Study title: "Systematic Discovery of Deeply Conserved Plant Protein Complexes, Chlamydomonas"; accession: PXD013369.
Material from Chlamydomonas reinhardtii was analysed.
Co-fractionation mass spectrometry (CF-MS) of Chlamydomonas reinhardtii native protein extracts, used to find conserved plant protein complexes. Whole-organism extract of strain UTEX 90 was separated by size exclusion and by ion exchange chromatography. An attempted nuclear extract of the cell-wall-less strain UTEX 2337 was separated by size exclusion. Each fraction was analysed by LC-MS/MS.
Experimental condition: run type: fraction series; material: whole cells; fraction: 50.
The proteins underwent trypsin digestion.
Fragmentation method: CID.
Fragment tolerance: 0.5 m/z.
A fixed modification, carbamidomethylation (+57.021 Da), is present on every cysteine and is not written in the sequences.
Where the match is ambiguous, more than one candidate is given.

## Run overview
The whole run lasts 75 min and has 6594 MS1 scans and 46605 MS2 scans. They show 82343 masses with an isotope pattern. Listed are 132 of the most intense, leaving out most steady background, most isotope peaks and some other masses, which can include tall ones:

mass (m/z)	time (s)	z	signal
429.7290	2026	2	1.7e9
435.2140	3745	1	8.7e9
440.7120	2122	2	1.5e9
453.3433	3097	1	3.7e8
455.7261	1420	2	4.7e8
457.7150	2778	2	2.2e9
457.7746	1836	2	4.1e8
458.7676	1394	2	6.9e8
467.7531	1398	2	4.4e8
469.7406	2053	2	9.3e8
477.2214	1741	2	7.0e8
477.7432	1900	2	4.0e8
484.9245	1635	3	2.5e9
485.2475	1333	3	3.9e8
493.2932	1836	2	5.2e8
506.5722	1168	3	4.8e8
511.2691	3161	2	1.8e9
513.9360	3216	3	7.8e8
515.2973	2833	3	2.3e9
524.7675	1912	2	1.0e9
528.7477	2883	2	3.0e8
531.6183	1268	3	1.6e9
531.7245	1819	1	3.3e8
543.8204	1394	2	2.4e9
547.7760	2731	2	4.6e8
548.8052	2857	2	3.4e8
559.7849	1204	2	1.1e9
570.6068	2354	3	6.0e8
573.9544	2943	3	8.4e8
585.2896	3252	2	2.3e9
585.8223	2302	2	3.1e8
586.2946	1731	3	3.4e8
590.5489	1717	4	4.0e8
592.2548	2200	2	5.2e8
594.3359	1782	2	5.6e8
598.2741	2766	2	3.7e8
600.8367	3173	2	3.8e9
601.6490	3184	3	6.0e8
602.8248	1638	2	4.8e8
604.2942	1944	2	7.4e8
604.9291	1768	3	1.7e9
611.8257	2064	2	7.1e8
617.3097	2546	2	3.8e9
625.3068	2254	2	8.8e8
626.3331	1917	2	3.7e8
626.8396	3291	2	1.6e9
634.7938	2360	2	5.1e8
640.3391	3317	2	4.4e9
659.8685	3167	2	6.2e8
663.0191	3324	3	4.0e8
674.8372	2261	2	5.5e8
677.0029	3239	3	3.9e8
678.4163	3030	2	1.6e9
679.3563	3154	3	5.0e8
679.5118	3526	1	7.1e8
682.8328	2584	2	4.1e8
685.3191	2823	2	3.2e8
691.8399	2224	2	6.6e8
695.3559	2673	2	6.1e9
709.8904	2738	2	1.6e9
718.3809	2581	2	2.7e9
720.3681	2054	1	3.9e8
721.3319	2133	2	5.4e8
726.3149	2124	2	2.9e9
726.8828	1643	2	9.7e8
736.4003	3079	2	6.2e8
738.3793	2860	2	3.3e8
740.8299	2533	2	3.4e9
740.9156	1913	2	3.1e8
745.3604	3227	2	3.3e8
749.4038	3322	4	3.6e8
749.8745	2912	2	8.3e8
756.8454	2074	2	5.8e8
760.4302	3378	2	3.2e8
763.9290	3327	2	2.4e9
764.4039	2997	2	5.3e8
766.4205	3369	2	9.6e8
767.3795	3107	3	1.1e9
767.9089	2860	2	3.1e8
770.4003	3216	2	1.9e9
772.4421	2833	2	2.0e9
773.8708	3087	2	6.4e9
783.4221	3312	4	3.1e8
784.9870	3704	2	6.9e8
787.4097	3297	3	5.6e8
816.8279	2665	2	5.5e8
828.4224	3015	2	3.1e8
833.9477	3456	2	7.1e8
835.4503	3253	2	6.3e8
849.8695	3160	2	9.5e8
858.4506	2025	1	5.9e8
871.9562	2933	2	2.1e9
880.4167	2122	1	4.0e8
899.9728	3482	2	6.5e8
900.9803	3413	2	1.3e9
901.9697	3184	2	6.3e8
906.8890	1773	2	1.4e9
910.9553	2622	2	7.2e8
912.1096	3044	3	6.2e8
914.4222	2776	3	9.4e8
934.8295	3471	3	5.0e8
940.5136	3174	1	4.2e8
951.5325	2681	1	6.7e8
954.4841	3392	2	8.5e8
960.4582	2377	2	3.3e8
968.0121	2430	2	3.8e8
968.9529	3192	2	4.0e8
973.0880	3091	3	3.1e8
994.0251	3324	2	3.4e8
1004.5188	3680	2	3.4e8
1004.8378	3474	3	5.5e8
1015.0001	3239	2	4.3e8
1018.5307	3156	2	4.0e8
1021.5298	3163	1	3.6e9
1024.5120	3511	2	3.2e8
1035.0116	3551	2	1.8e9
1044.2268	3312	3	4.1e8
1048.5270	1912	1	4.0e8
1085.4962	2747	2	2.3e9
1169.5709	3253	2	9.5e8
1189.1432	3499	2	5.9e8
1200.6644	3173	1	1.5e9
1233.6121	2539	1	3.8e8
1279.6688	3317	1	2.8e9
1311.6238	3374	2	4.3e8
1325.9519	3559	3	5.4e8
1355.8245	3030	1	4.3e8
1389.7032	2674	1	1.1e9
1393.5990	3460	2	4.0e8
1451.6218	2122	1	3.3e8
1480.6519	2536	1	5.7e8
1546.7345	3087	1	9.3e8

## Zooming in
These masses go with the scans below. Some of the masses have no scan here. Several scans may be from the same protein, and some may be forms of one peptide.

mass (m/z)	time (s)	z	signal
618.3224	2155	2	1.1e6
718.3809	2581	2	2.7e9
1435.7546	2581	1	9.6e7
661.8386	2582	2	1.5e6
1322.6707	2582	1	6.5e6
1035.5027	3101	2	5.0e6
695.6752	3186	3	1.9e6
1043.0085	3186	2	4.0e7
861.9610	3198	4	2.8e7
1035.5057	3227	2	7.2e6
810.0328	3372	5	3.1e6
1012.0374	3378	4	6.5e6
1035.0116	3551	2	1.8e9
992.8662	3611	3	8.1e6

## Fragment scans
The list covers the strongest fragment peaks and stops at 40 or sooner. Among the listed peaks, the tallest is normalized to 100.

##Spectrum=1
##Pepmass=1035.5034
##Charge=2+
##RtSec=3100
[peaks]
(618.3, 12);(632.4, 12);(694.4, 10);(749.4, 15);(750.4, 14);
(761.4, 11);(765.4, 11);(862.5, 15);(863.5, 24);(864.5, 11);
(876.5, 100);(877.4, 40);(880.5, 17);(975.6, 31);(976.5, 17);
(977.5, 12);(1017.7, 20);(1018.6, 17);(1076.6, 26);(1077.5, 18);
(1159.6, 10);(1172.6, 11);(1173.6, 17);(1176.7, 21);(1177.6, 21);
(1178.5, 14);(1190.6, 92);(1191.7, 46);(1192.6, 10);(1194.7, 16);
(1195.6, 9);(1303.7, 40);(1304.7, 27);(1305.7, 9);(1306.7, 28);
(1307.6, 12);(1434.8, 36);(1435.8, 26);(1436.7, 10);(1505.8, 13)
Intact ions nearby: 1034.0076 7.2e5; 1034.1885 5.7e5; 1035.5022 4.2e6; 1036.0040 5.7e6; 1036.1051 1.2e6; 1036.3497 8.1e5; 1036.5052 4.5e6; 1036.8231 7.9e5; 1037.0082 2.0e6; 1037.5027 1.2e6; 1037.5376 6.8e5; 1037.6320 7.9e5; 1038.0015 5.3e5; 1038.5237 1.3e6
Peak identities:
  632.4 y_6
  761.4 y_7 +E
  876.5 y_8 +N[+0.9840]
  975.6 y_9 +V
  1076.6 y_10 +T
  1190.6 y_11 +N
  1303.7 y_12 +I
  1434.8 y_13 +M
  1505.8 y_14 +A
  880.5 b_8
  1194.7 b_11 +NTV
  1172.6 y_11-18
  1173.6 y_11-17
  618.3 b_6-18
  749.4 b_7-18
  862.5 b_8-18
  863.5 b_8-17
  1176.7 b_11-18
  864.5 b_8-17 isotope
  877.4 y_8 isotope
  1191.7 y_11 isotope
  1195.6 b_11 isotope
  1304.7 y_12 isotope
  1435.8 y_13 isotope
Call: SYVNTAMINTVN[+0.9840]EMLAAAR
Estimated confidence: near certain
Close rivals: none

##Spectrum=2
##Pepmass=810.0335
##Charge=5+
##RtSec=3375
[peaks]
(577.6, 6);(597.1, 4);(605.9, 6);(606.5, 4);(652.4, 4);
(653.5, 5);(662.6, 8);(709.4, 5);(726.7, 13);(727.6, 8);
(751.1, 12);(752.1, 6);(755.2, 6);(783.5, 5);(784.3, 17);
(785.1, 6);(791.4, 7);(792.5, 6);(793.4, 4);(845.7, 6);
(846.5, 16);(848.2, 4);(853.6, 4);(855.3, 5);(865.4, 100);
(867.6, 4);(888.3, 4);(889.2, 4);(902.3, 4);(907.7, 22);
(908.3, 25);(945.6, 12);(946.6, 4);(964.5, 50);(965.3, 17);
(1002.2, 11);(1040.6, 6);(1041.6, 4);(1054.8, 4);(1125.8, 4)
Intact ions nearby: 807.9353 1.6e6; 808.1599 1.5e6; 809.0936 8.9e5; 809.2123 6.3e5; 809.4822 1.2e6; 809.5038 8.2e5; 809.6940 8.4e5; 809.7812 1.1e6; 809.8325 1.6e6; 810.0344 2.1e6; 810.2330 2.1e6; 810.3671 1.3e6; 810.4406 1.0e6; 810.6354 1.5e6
Peak identities:
  751.1 y_22^3
  907.7 y_27^3
  945.6 y_28^3 +L
  964.5 y_29^3 +G
  1002.2 y_30^3 +L
  1040.6 b_9
  726.7 b_13^2
  1041.6 b_9 isotope
Call: TNEVRLLTLLGLQGVSVAAYTADAAAACKRPAAEVEDAK isolated at M+3
Estimated confidence: likely
Close rivals: none

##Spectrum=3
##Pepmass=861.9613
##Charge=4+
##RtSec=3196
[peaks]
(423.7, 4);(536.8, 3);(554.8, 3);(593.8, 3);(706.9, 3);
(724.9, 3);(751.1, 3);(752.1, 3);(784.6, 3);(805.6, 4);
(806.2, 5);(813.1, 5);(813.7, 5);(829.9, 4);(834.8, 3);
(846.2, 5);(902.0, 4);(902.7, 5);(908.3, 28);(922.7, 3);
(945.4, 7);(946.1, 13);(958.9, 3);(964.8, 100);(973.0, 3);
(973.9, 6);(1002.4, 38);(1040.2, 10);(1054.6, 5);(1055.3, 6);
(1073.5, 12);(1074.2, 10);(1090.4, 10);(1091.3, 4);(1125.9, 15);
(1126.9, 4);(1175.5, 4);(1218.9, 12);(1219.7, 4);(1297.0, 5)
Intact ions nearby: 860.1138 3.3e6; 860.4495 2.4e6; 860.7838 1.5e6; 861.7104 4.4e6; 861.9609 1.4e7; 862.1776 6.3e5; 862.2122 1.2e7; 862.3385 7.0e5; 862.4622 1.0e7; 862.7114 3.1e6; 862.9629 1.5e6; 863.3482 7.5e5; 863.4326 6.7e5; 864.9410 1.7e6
Peak identities:
  922.7 y_18^2
  973.0 y_19^2 +T
  1054.6 y_20^2 +Y
  1090.4 y_21^2 +A
  1125.9 y_22^2 +A
  1218.9 y_24^2 +SV
  1073.5 y_32^3
Call: LLTLLGLQGVSVAAYTADAAAACKRPAAEVEDAK isolated at M+1
Estimated confidence: very likely
Close rivals: none

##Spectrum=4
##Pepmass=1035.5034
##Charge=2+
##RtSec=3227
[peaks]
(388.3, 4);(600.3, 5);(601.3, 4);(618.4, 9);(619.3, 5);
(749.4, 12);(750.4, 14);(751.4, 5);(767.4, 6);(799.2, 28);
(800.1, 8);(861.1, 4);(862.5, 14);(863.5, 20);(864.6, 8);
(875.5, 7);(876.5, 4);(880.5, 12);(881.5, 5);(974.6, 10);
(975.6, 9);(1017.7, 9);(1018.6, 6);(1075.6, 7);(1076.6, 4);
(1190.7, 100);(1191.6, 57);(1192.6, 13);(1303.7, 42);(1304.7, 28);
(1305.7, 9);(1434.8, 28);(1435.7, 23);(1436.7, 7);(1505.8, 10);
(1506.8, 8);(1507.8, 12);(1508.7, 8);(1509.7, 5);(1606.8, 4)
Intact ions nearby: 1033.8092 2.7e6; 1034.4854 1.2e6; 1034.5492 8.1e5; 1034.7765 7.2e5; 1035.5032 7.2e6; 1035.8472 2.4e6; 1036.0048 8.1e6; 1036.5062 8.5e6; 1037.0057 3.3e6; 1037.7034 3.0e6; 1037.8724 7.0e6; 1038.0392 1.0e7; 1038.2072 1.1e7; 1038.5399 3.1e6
Peak identities:
  388.3 y_4
  876.5 y_8
  975.6 y_9 +V
  1190.7 y_11 +NT
  1303.7 y_12 +I
  1434.8 y_13 +M
  1505.8 y_14 +A
  1606.8 y_15 +T
  861.1 y_16^2 +N
  767.4 b_7
  880.5 b_8 +I
  618.4 b_6-18
  749.4 b_7-18
  750.4 b_7-17
  862.5 b_8-18
  863.5 b_8-17
  751.4 b_7-17 isotope
  864.6 b_8-17 isotope
  881.5 b_8 isotope
  1191.6 y_11 isotope
  1304.7 y_12 isotope
  1435.7 y_13 isotope
  1506.8 y_14 isotope
Call: SYVNTAMINTVN[+0.9840]EMLAAAR
Estimated confidence: toss-up
Close rivals: SYVNTAMIN[+0.9840]TVNEMLAAAR, toss-up

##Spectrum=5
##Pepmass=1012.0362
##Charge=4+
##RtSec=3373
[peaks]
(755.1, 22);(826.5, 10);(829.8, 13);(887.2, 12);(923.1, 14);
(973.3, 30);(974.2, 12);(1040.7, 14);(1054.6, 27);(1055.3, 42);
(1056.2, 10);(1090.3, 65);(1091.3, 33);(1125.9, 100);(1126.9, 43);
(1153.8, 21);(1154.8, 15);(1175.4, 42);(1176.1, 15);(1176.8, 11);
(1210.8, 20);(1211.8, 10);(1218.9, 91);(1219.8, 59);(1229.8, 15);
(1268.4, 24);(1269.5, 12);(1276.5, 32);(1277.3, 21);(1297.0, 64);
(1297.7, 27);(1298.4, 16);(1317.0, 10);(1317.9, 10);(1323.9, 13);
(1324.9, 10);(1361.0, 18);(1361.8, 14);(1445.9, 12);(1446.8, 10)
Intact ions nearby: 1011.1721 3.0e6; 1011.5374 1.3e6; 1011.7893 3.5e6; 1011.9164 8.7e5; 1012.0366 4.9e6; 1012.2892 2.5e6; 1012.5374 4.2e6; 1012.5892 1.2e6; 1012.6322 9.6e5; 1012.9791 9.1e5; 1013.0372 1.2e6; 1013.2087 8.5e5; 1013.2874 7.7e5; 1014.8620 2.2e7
Peak identities:
  829.8 y_16^2
  887.2 y_17^2 +D
  973.3 y_19^2 +TA
  1054.6 y_20^2 +Y
  1090.3 y_21^2 +A
  1125.9 y_22^2 +A
  1175.4 y_23^2 +V
  1218.9 y_24^2 +S
  1268.4 y_25^2 +V
  1297.0 y_26^2 +G
  1361.0 y_27^2 +Q
  1445.9 y_29^2 +GL
  826.5 b_7
  1040.7 b_9 +TL
  1153.8 b_10 +L
  1210.8 b_11 +G
  1323.9 b_12 +L
  755.1 b_14^2 +QG
  1276.5 b_37^3
  1154.8 b_10 isotope
  1211.8 b_11 isotope
  1324.9 b_12 isotope
Call: TNEVRLLTLLGLQGVSVAAYTADAAAACKRPAAEVEDAK isolated at M+2
Estimated confidence: very likely
Close rivals: none

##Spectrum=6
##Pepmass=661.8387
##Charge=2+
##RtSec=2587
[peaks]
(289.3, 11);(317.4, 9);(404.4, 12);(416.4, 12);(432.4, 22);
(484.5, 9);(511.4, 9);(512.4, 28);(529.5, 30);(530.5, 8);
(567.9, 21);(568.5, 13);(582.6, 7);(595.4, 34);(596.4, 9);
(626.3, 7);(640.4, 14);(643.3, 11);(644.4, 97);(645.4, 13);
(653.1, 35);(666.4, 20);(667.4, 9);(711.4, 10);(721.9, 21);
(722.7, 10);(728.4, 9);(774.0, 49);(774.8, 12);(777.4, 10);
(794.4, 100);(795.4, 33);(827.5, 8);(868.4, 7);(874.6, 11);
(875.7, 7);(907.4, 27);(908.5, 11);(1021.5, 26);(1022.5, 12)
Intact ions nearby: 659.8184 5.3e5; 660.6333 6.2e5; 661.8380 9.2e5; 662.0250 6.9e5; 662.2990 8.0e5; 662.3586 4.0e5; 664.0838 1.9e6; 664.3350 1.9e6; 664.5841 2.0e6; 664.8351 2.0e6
Peak identities:
  317.4 y_3 +AAR
  432.4 y_4 +D
  595.4 y_5 +Y
  666.4 y_6 +A
  794.4 y_7 +Q
  907.4 y_8 +I
  1021.5 y_9 +N
  567.9 y_10^2 +L
  416.4 b_4
  529.5 b_5 +I
  728.4 b_7 +QA
  777.4 y_7-17
  512.4 b_5-17
  640.4 b_6-17
  711.4 b_7-17
  874.6 b_8-17
  511.4 b_5-18 or y_9^2
  653.1 parent-18^2
  530.5 b_5 isotope
  596.4 y_5 isotope
  667.4 y_6 isotope
  795.4 y_7 isotope
  875.7 b_8-17 isotope
  908.5 y_8 isotope
  1022.5 y_9 isotope
Call: STLNIQAYDAAR
Estimated confidence: near certain
Close rivals: none

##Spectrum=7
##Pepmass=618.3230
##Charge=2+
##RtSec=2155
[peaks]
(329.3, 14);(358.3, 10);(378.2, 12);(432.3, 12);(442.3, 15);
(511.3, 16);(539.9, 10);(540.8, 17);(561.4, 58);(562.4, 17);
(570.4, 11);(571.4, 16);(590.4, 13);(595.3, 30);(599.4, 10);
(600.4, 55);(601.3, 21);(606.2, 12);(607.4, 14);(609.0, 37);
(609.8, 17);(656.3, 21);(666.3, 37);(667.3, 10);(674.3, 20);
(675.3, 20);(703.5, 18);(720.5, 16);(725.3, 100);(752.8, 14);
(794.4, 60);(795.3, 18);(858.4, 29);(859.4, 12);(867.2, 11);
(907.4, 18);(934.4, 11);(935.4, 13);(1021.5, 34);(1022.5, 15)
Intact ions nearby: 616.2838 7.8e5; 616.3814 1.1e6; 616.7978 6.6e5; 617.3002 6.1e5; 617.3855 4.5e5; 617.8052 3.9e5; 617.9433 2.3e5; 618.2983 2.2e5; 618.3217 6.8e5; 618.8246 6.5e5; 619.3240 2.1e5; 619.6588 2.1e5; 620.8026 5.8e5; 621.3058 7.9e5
Compared with scan 6, this peptide measures about 87.03 Da lighter. Recurring here: scan 6's y_4, y_5, y_6, y_7, y_8 and y_9. Shifted by that mass: scan 6's b_4 to 329.3 (b_3 here), b_5 to 442.3 (b_4 here).
Peak identities:
  432.3 y_4
  595.3 y_5 +Y
  666.3 y_6 +A
  794.4 y_7 +Q
  907.4 y_8 +I
  1021.5 y_9 +N
  511.3 y_9^2
  329.3 b_3 +TLN
  442.3 b_4 +I
  570.4 b_5 +Q
  609.0 parent-18^2
  667.3 y_6 isotope
  795.3 y_7 isotope
  1022.5 y_9 isotope
Call: TLNIQAYDAAR
Estimated confidence: near certain
Close rivals: none

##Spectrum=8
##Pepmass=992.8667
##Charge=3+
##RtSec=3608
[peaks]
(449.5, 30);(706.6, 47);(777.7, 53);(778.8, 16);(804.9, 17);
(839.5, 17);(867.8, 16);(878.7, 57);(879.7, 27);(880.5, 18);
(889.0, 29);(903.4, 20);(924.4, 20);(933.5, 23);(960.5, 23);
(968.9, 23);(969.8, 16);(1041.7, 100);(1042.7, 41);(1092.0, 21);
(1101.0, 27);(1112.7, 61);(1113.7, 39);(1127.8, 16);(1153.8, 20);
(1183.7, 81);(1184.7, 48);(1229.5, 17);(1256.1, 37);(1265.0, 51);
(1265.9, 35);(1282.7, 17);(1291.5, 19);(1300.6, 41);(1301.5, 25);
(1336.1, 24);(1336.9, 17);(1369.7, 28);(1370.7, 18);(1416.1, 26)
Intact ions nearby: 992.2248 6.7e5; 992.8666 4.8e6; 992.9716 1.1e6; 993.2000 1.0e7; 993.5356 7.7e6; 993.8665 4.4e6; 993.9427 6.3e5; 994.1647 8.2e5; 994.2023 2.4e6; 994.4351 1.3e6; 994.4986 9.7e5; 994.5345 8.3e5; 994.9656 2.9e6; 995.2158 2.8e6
Peak identities:
  449.5 y_4
  706.6 y_7 +DAA
  777.7 y_8 +A
  878.7 y_9 +T
  1041.7 y_10 +Y
  1112.7 y_11 +A
  1183.7 y_12 +A
  1282.7 y_13 +V
  1369.7 y_14 +S
  1153.8 b_10
  804.9 b_15^2
  933.5 b_18^2 +SVA
  968.9 b_19^2 +A
  1101.0 b_21^2 +YT
  1229.5 b_24^2 +ADA
  1265.0 b_25^2 +A
  1300.6 b_26^2 +A
  1336.1 b_27^2 +A
  1416.1 b_28^2 +C
  889.0 b_17-18^2
  924.4 b_18-18^2
  1092.0 b_21-18^2
  1256.1 b_25-18^2
  1291.5 b_26-18^2
  778.8 y_8 isotope
  879.7 y_9 isotope
  1042.7 y_10 isotope
  1113.7 y_11 isotope
  1184.7 y_12 isotope
  1370.7 y_14 isotope
Call: TNEVRLLTLLGLQGVSVAAYTADAAAACK
Estimated confidence: near certain
Close rivals: none

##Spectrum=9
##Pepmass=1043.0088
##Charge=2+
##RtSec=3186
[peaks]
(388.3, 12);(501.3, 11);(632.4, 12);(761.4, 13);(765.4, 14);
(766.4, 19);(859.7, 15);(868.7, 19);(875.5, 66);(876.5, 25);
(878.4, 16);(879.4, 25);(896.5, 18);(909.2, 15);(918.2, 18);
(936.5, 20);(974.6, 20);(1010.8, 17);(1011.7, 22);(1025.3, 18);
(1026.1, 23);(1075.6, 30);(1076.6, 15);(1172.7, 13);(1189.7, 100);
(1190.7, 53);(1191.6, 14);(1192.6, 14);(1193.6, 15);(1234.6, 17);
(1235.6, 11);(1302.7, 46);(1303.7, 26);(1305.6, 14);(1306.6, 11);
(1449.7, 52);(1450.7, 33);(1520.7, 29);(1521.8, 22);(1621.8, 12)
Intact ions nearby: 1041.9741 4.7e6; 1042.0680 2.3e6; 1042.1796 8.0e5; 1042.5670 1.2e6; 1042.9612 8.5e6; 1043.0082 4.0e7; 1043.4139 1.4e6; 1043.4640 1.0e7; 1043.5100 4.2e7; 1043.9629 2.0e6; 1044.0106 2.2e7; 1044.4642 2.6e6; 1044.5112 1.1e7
Relative to scan 1, this peptide measures about 15.01 Da heavier. The peaks in common include scan 1's y_6 and y_7. Moved by the same mass: scan 1's y_13 to 1449.7, y_14 to 1520.7.
Peak identities:
  388.3 y_4
  501.3 y_5 +L
  632.4 y_6 +M
  761.4 y_7 +E
  875.5 y_8 +N
  974.6 y_9 +V
  1075.6 y_10 +T
  1189.7 y_11 +N
  1302.7 y_12 +I
  1449.7 y_13 +M[+15.9949]
  1520.7 y_14 +A
  1621.8 y_15 +T
  868.7 y_16^2 +N
  918.2 y_17^2 +V
  896.5 b_8
  1172.7 y_11-17
  859.7 y_16-18^2
  909.2 y_17-18^2
  765.4 b_7-18
  766.4 b_7-17
  878.4 b_8-18
  879.4 b_8-17
  1193.6 b_11-17
  876.5 y_8 isotope
  1076.6 y_10 isotope
  1190.7 y_11 isotope
  1303.7 y_12 isotope
  1450.7 y_13 isotope
  1521.8 y_14 isotope
Call: SYVNTAM[+15.9949]INTVNEMLAAAR
Estimated confidence: near certain
Close rivals: none

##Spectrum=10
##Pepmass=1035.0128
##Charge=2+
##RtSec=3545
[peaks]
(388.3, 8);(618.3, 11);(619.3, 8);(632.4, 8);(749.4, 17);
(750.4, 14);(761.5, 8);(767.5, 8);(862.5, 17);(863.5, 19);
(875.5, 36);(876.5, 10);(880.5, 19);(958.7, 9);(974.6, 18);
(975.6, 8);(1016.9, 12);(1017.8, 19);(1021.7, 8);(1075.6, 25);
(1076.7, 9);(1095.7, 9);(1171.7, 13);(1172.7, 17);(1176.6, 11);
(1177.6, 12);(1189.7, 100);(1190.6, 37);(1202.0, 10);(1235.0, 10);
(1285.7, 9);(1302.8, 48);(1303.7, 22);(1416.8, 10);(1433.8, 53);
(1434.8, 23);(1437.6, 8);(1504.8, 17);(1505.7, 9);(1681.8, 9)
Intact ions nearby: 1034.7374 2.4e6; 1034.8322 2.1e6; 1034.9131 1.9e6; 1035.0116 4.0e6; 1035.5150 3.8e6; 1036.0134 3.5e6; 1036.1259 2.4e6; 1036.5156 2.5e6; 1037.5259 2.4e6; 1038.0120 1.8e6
Against scan 1, the neutral mass is about 0.98 Da lighter. The peaks in common include scan 1's b_8, y_6 and y_7.
Peak identities:
  388.3 y_4
  632.4 y_6 +ML
  761.5 y_7 +E
  875.5 y_8 +N
  974.6 y_9 +V
  1075.6 y_10 +T
  1189.7 y_11 +N
  1302.8 y_12 +I
  1433.8 y_13 +M
  1504.8 y_14 +A
  767.5 b_7
  880.5 b_8 +I
  1095.7 b_10 +NT
  1437.6 b_13 +VNE
  1681.8 b_15 +ML
  1171.7 y_11-18
  1172.7 y_11-17
  1285.7 y_12-17
  1416.8 y_13-17
  618.3 b_6-18
  749.4 b_7-18
  862.5 b_8-18
  863.5 b_8-17
  1176.6 b_11-18
  1177.6 b_11-17
  876.5 y_8 isotope
  975.6 y_9 isotope
  1076.7 y_10 isotope
  1190.6 y_11 isotope
  1303.7 y_12 isotope
  1434.8 y_13 isotope
  1505.7 y_14 isotope
Call: SYVNTAMINTVNEMLAAAR
Estimated confidence: near certain
Close rivals: none

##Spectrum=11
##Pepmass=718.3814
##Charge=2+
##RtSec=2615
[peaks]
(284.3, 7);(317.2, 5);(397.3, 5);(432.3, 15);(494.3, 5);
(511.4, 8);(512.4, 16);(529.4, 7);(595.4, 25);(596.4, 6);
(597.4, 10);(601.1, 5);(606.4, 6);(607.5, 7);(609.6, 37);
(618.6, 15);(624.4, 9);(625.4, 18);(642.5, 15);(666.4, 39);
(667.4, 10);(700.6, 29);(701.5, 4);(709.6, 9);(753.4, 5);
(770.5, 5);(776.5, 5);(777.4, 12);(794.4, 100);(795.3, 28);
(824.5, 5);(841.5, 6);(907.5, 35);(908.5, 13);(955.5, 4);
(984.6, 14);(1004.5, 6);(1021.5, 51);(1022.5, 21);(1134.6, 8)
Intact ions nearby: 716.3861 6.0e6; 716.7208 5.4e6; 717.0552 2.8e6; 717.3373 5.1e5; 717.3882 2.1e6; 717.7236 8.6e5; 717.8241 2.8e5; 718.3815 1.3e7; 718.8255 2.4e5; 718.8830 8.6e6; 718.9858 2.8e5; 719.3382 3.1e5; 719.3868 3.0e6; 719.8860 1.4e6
Compared with scan 6, this peptide measures about 113.09 Da heavier. The two peak together, so the shorter may have broken off the longer in the ion source. Shared peaks include scan 6's y_3, y_4, y_5, y_6, y_7, y_8 and y_9. Shifted by that mass: scan 6's b_4 to 529.4 (b_5 here), b_5 to 642.5 (b_6 here), b_7 to 841.5 (b_8 here).
Peak identities:
  317.2 y_3 +AAR
  432.3 y_4 +D
  595.4 y_5 +Y
  666.4 y_6 +A
  794.4 y_7 +Q
  907.5 y_8 +I
  1021.5 y_9 +N
  1134.6 y_10 +L
  618.6 y_11^2 +T
  529.4 b_5
  642.5 b_6 +I
  770.5 b_7 +Q
  841.5 b_8 +A
  776.5 y_7-18
  777.4 y_7-17
  609.6 y_11-18^2
  284.3 b_3-18
  397.3 b_4-18
  512.4 b_5-17
  624.4 b_6-18
  625.4 b_6-17
  753.4 b_7-17
  824.5 b_8-17
  709.6 parent-18^2
  596.4 y_5 isotope
  667.4 y_6 isotope
  795.3 y_7 isotope
  908.5 y_8 isotope
  1022.5 y_9 isotope
Call: LSTLNIQAYDAAR
Estimated confidence: near certain
Close rivals: none

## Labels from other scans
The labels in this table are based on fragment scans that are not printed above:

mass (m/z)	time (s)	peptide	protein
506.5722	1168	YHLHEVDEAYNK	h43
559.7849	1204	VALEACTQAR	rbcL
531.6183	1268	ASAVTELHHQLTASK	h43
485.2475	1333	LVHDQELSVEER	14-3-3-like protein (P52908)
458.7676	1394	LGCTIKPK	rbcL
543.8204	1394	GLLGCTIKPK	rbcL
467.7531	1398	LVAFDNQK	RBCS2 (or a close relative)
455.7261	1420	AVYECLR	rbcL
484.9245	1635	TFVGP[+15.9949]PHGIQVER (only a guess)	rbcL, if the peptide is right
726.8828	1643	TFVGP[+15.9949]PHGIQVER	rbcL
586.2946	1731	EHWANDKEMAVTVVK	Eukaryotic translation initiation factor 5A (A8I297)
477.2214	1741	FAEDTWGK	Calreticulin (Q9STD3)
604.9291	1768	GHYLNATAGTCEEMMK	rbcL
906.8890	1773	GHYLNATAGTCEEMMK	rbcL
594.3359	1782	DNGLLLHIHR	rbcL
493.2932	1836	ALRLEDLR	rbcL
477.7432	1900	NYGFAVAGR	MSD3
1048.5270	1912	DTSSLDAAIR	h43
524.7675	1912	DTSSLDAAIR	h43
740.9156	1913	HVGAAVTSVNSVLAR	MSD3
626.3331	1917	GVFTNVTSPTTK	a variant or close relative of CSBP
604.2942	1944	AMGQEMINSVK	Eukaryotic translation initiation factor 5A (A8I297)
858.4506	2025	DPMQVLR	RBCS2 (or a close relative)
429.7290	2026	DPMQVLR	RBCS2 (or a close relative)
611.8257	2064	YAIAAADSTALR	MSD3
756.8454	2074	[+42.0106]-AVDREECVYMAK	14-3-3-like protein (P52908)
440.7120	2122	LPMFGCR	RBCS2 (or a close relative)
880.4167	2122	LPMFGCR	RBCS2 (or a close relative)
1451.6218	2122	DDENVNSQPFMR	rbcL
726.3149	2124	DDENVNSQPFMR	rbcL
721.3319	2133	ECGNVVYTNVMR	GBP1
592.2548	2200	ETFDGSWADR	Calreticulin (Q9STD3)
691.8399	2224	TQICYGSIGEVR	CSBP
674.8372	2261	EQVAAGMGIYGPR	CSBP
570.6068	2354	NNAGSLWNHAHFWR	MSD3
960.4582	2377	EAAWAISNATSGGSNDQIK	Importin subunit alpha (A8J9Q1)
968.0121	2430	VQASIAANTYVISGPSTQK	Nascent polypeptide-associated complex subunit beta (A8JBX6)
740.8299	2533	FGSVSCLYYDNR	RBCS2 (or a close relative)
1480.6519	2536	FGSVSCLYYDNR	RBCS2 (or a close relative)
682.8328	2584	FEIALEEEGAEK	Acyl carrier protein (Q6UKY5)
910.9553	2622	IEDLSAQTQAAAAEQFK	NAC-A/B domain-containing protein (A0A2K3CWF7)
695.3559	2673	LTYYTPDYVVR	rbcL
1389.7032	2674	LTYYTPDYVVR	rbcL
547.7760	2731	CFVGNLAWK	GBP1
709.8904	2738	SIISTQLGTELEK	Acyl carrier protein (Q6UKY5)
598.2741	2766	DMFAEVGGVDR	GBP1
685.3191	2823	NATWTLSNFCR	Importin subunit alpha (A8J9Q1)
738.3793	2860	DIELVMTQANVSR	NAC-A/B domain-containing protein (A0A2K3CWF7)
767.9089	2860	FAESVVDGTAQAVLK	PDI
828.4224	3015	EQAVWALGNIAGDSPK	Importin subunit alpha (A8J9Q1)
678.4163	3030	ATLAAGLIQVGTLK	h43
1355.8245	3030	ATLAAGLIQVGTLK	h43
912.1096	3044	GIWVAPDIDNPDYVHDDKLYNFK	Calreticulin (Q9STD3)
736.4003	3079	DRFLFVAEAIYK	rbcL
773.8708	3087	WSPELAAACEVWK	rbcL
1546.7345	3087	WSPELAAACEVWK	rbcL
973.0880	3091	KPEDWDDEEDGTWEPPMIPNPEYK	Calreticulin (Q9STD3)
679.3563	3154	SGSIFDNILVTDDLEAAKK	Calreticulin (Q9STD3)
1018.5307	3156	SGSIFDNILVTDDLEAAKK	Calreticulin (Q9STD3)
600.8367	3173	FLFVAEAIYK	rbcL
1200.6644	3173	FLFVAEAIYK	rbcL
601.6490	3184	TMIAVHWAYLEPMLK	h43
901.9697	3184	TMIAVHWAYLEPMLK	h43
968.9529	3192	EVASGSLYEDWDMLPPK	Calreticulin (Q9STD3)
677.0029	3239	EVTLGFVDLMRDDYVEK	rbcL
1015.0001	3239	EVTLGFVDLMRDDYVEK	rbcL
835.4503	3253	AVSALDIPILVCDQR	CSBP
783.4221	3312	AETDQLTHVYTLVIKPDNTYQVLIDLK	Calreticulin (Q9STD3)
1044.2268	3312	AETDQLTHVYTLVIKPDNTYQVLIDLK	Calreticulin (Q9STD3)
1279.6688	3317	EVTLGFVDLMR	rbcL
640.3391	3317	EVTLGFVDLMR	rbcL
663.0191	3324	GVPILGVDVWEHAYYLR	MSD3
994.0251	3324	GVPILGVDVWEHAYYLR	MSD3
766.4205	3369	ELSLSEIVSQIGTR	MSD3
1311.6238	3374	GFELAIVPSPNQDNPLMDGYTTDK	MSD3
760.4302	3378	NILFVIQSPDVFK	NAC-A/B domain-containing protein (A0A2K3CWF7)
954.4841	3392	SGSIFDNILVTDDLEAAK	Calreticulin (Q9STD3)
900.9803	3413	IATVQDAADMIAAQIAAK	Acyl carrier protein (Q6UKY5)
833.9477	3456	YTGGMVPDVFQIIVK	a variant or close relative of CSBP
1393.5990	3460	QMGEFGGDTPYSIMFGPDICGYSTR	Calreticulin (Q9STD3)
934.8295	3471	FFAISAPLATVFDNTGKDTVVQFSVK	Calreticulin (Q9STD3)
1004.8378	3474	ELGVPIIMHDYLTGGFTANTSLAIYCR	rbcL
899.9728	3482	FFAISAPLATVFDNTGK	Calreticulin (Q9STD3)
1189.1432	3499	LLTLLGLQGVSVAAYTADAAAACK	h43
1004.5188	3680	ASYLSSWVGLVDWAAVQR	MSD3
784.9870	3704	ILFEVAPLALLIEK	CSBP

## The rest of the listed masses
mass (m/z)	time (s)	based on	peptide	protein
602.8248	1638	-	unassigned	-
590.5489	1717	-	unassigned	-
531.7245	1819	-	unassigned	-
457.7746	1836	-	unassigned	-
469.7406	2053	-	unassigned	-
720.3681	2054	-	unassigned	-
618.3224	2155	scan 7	TLNIQAYDAAR	h43
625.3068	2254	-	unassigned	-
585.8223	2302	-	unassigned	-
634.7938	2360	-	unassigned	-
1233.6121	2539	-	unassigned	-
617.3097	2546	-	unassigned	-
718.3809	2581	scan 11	LSTLNIQAYDAAR	h43
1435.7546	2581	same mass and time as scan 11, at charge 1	LSTLNIQAYDAAR	h43
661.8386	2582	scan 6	STLNIQAYDAAR	h43
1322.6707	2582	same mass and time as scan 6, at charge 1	STLNIQAYDAAR	h43
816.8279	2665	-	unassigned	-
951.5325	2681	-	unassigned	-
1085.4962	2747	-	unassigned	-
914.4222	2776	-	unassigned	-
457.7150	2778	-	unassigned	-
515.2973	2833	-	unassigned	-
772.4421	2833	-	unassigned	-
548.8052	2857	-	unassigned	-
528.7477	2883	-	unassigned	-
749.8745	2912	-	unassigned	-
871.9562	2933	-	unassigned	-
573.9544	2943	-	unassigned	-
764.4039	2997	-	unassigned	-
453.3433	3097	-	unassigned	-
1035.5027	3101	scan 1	SYVNTAMINTVN[+0.9840]EMLAAAR	h43
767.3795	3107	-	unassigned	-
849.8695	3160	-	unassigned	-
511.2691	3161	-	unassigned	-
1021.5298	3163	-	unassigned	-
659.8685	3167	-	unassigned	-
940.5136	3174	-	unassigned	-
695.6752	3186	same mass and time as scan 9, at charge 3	SYVNTAM[+15.9949]INTVNEMLAAAR	h43
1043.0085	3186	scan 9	SYVNTAM[+15.9949]INTVNEMLAAAR	h43
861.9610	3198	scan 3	LLTLLGLQGVSVAAYTADAAAACKRPAAEVEDAK isolated at M+1	h43
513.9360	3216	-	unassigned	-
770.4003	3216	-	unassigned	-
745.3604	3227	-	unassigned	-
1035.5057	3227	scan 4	SYVNTAMINTVN[+0.9840]EMLAAAR (site uncertain)	h43
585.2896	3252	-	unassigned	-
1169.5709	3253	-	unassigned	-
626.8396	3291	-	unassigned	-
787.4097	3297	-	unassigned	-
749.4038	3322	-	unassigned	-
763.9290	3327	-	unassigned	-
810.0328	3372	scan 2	TNEVRLLTLLGLQGVSVAAYTADAAAACKRPAAEVEDAK isolated at M+3 (uncertain)	h43, if the peptide is right
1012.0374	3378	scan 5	TNEVRLLTLLGLQGVSVAAYTADAAAACKRPAAEVEDAK isolated at M+2	h43
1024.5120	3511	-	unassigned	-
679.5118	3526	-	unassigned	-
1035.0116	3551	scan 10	SYVNTAMINTVNEMLAAAR	h43
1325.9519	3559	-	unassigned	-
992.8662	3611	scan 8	TNEVRLLTLLGLQGVSVAAYTADAAAACK	h43
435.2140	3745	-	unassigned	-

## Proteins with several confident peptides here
- Scans 1, 3, 4, 5, 6, 7, 8, 9, 10 and 11: 7 peptides of Fe-assimilating protein 1 (h43, Q9LD42). These scans cover residues 210-280 of its 362 residues. Scan 2 may belong here too.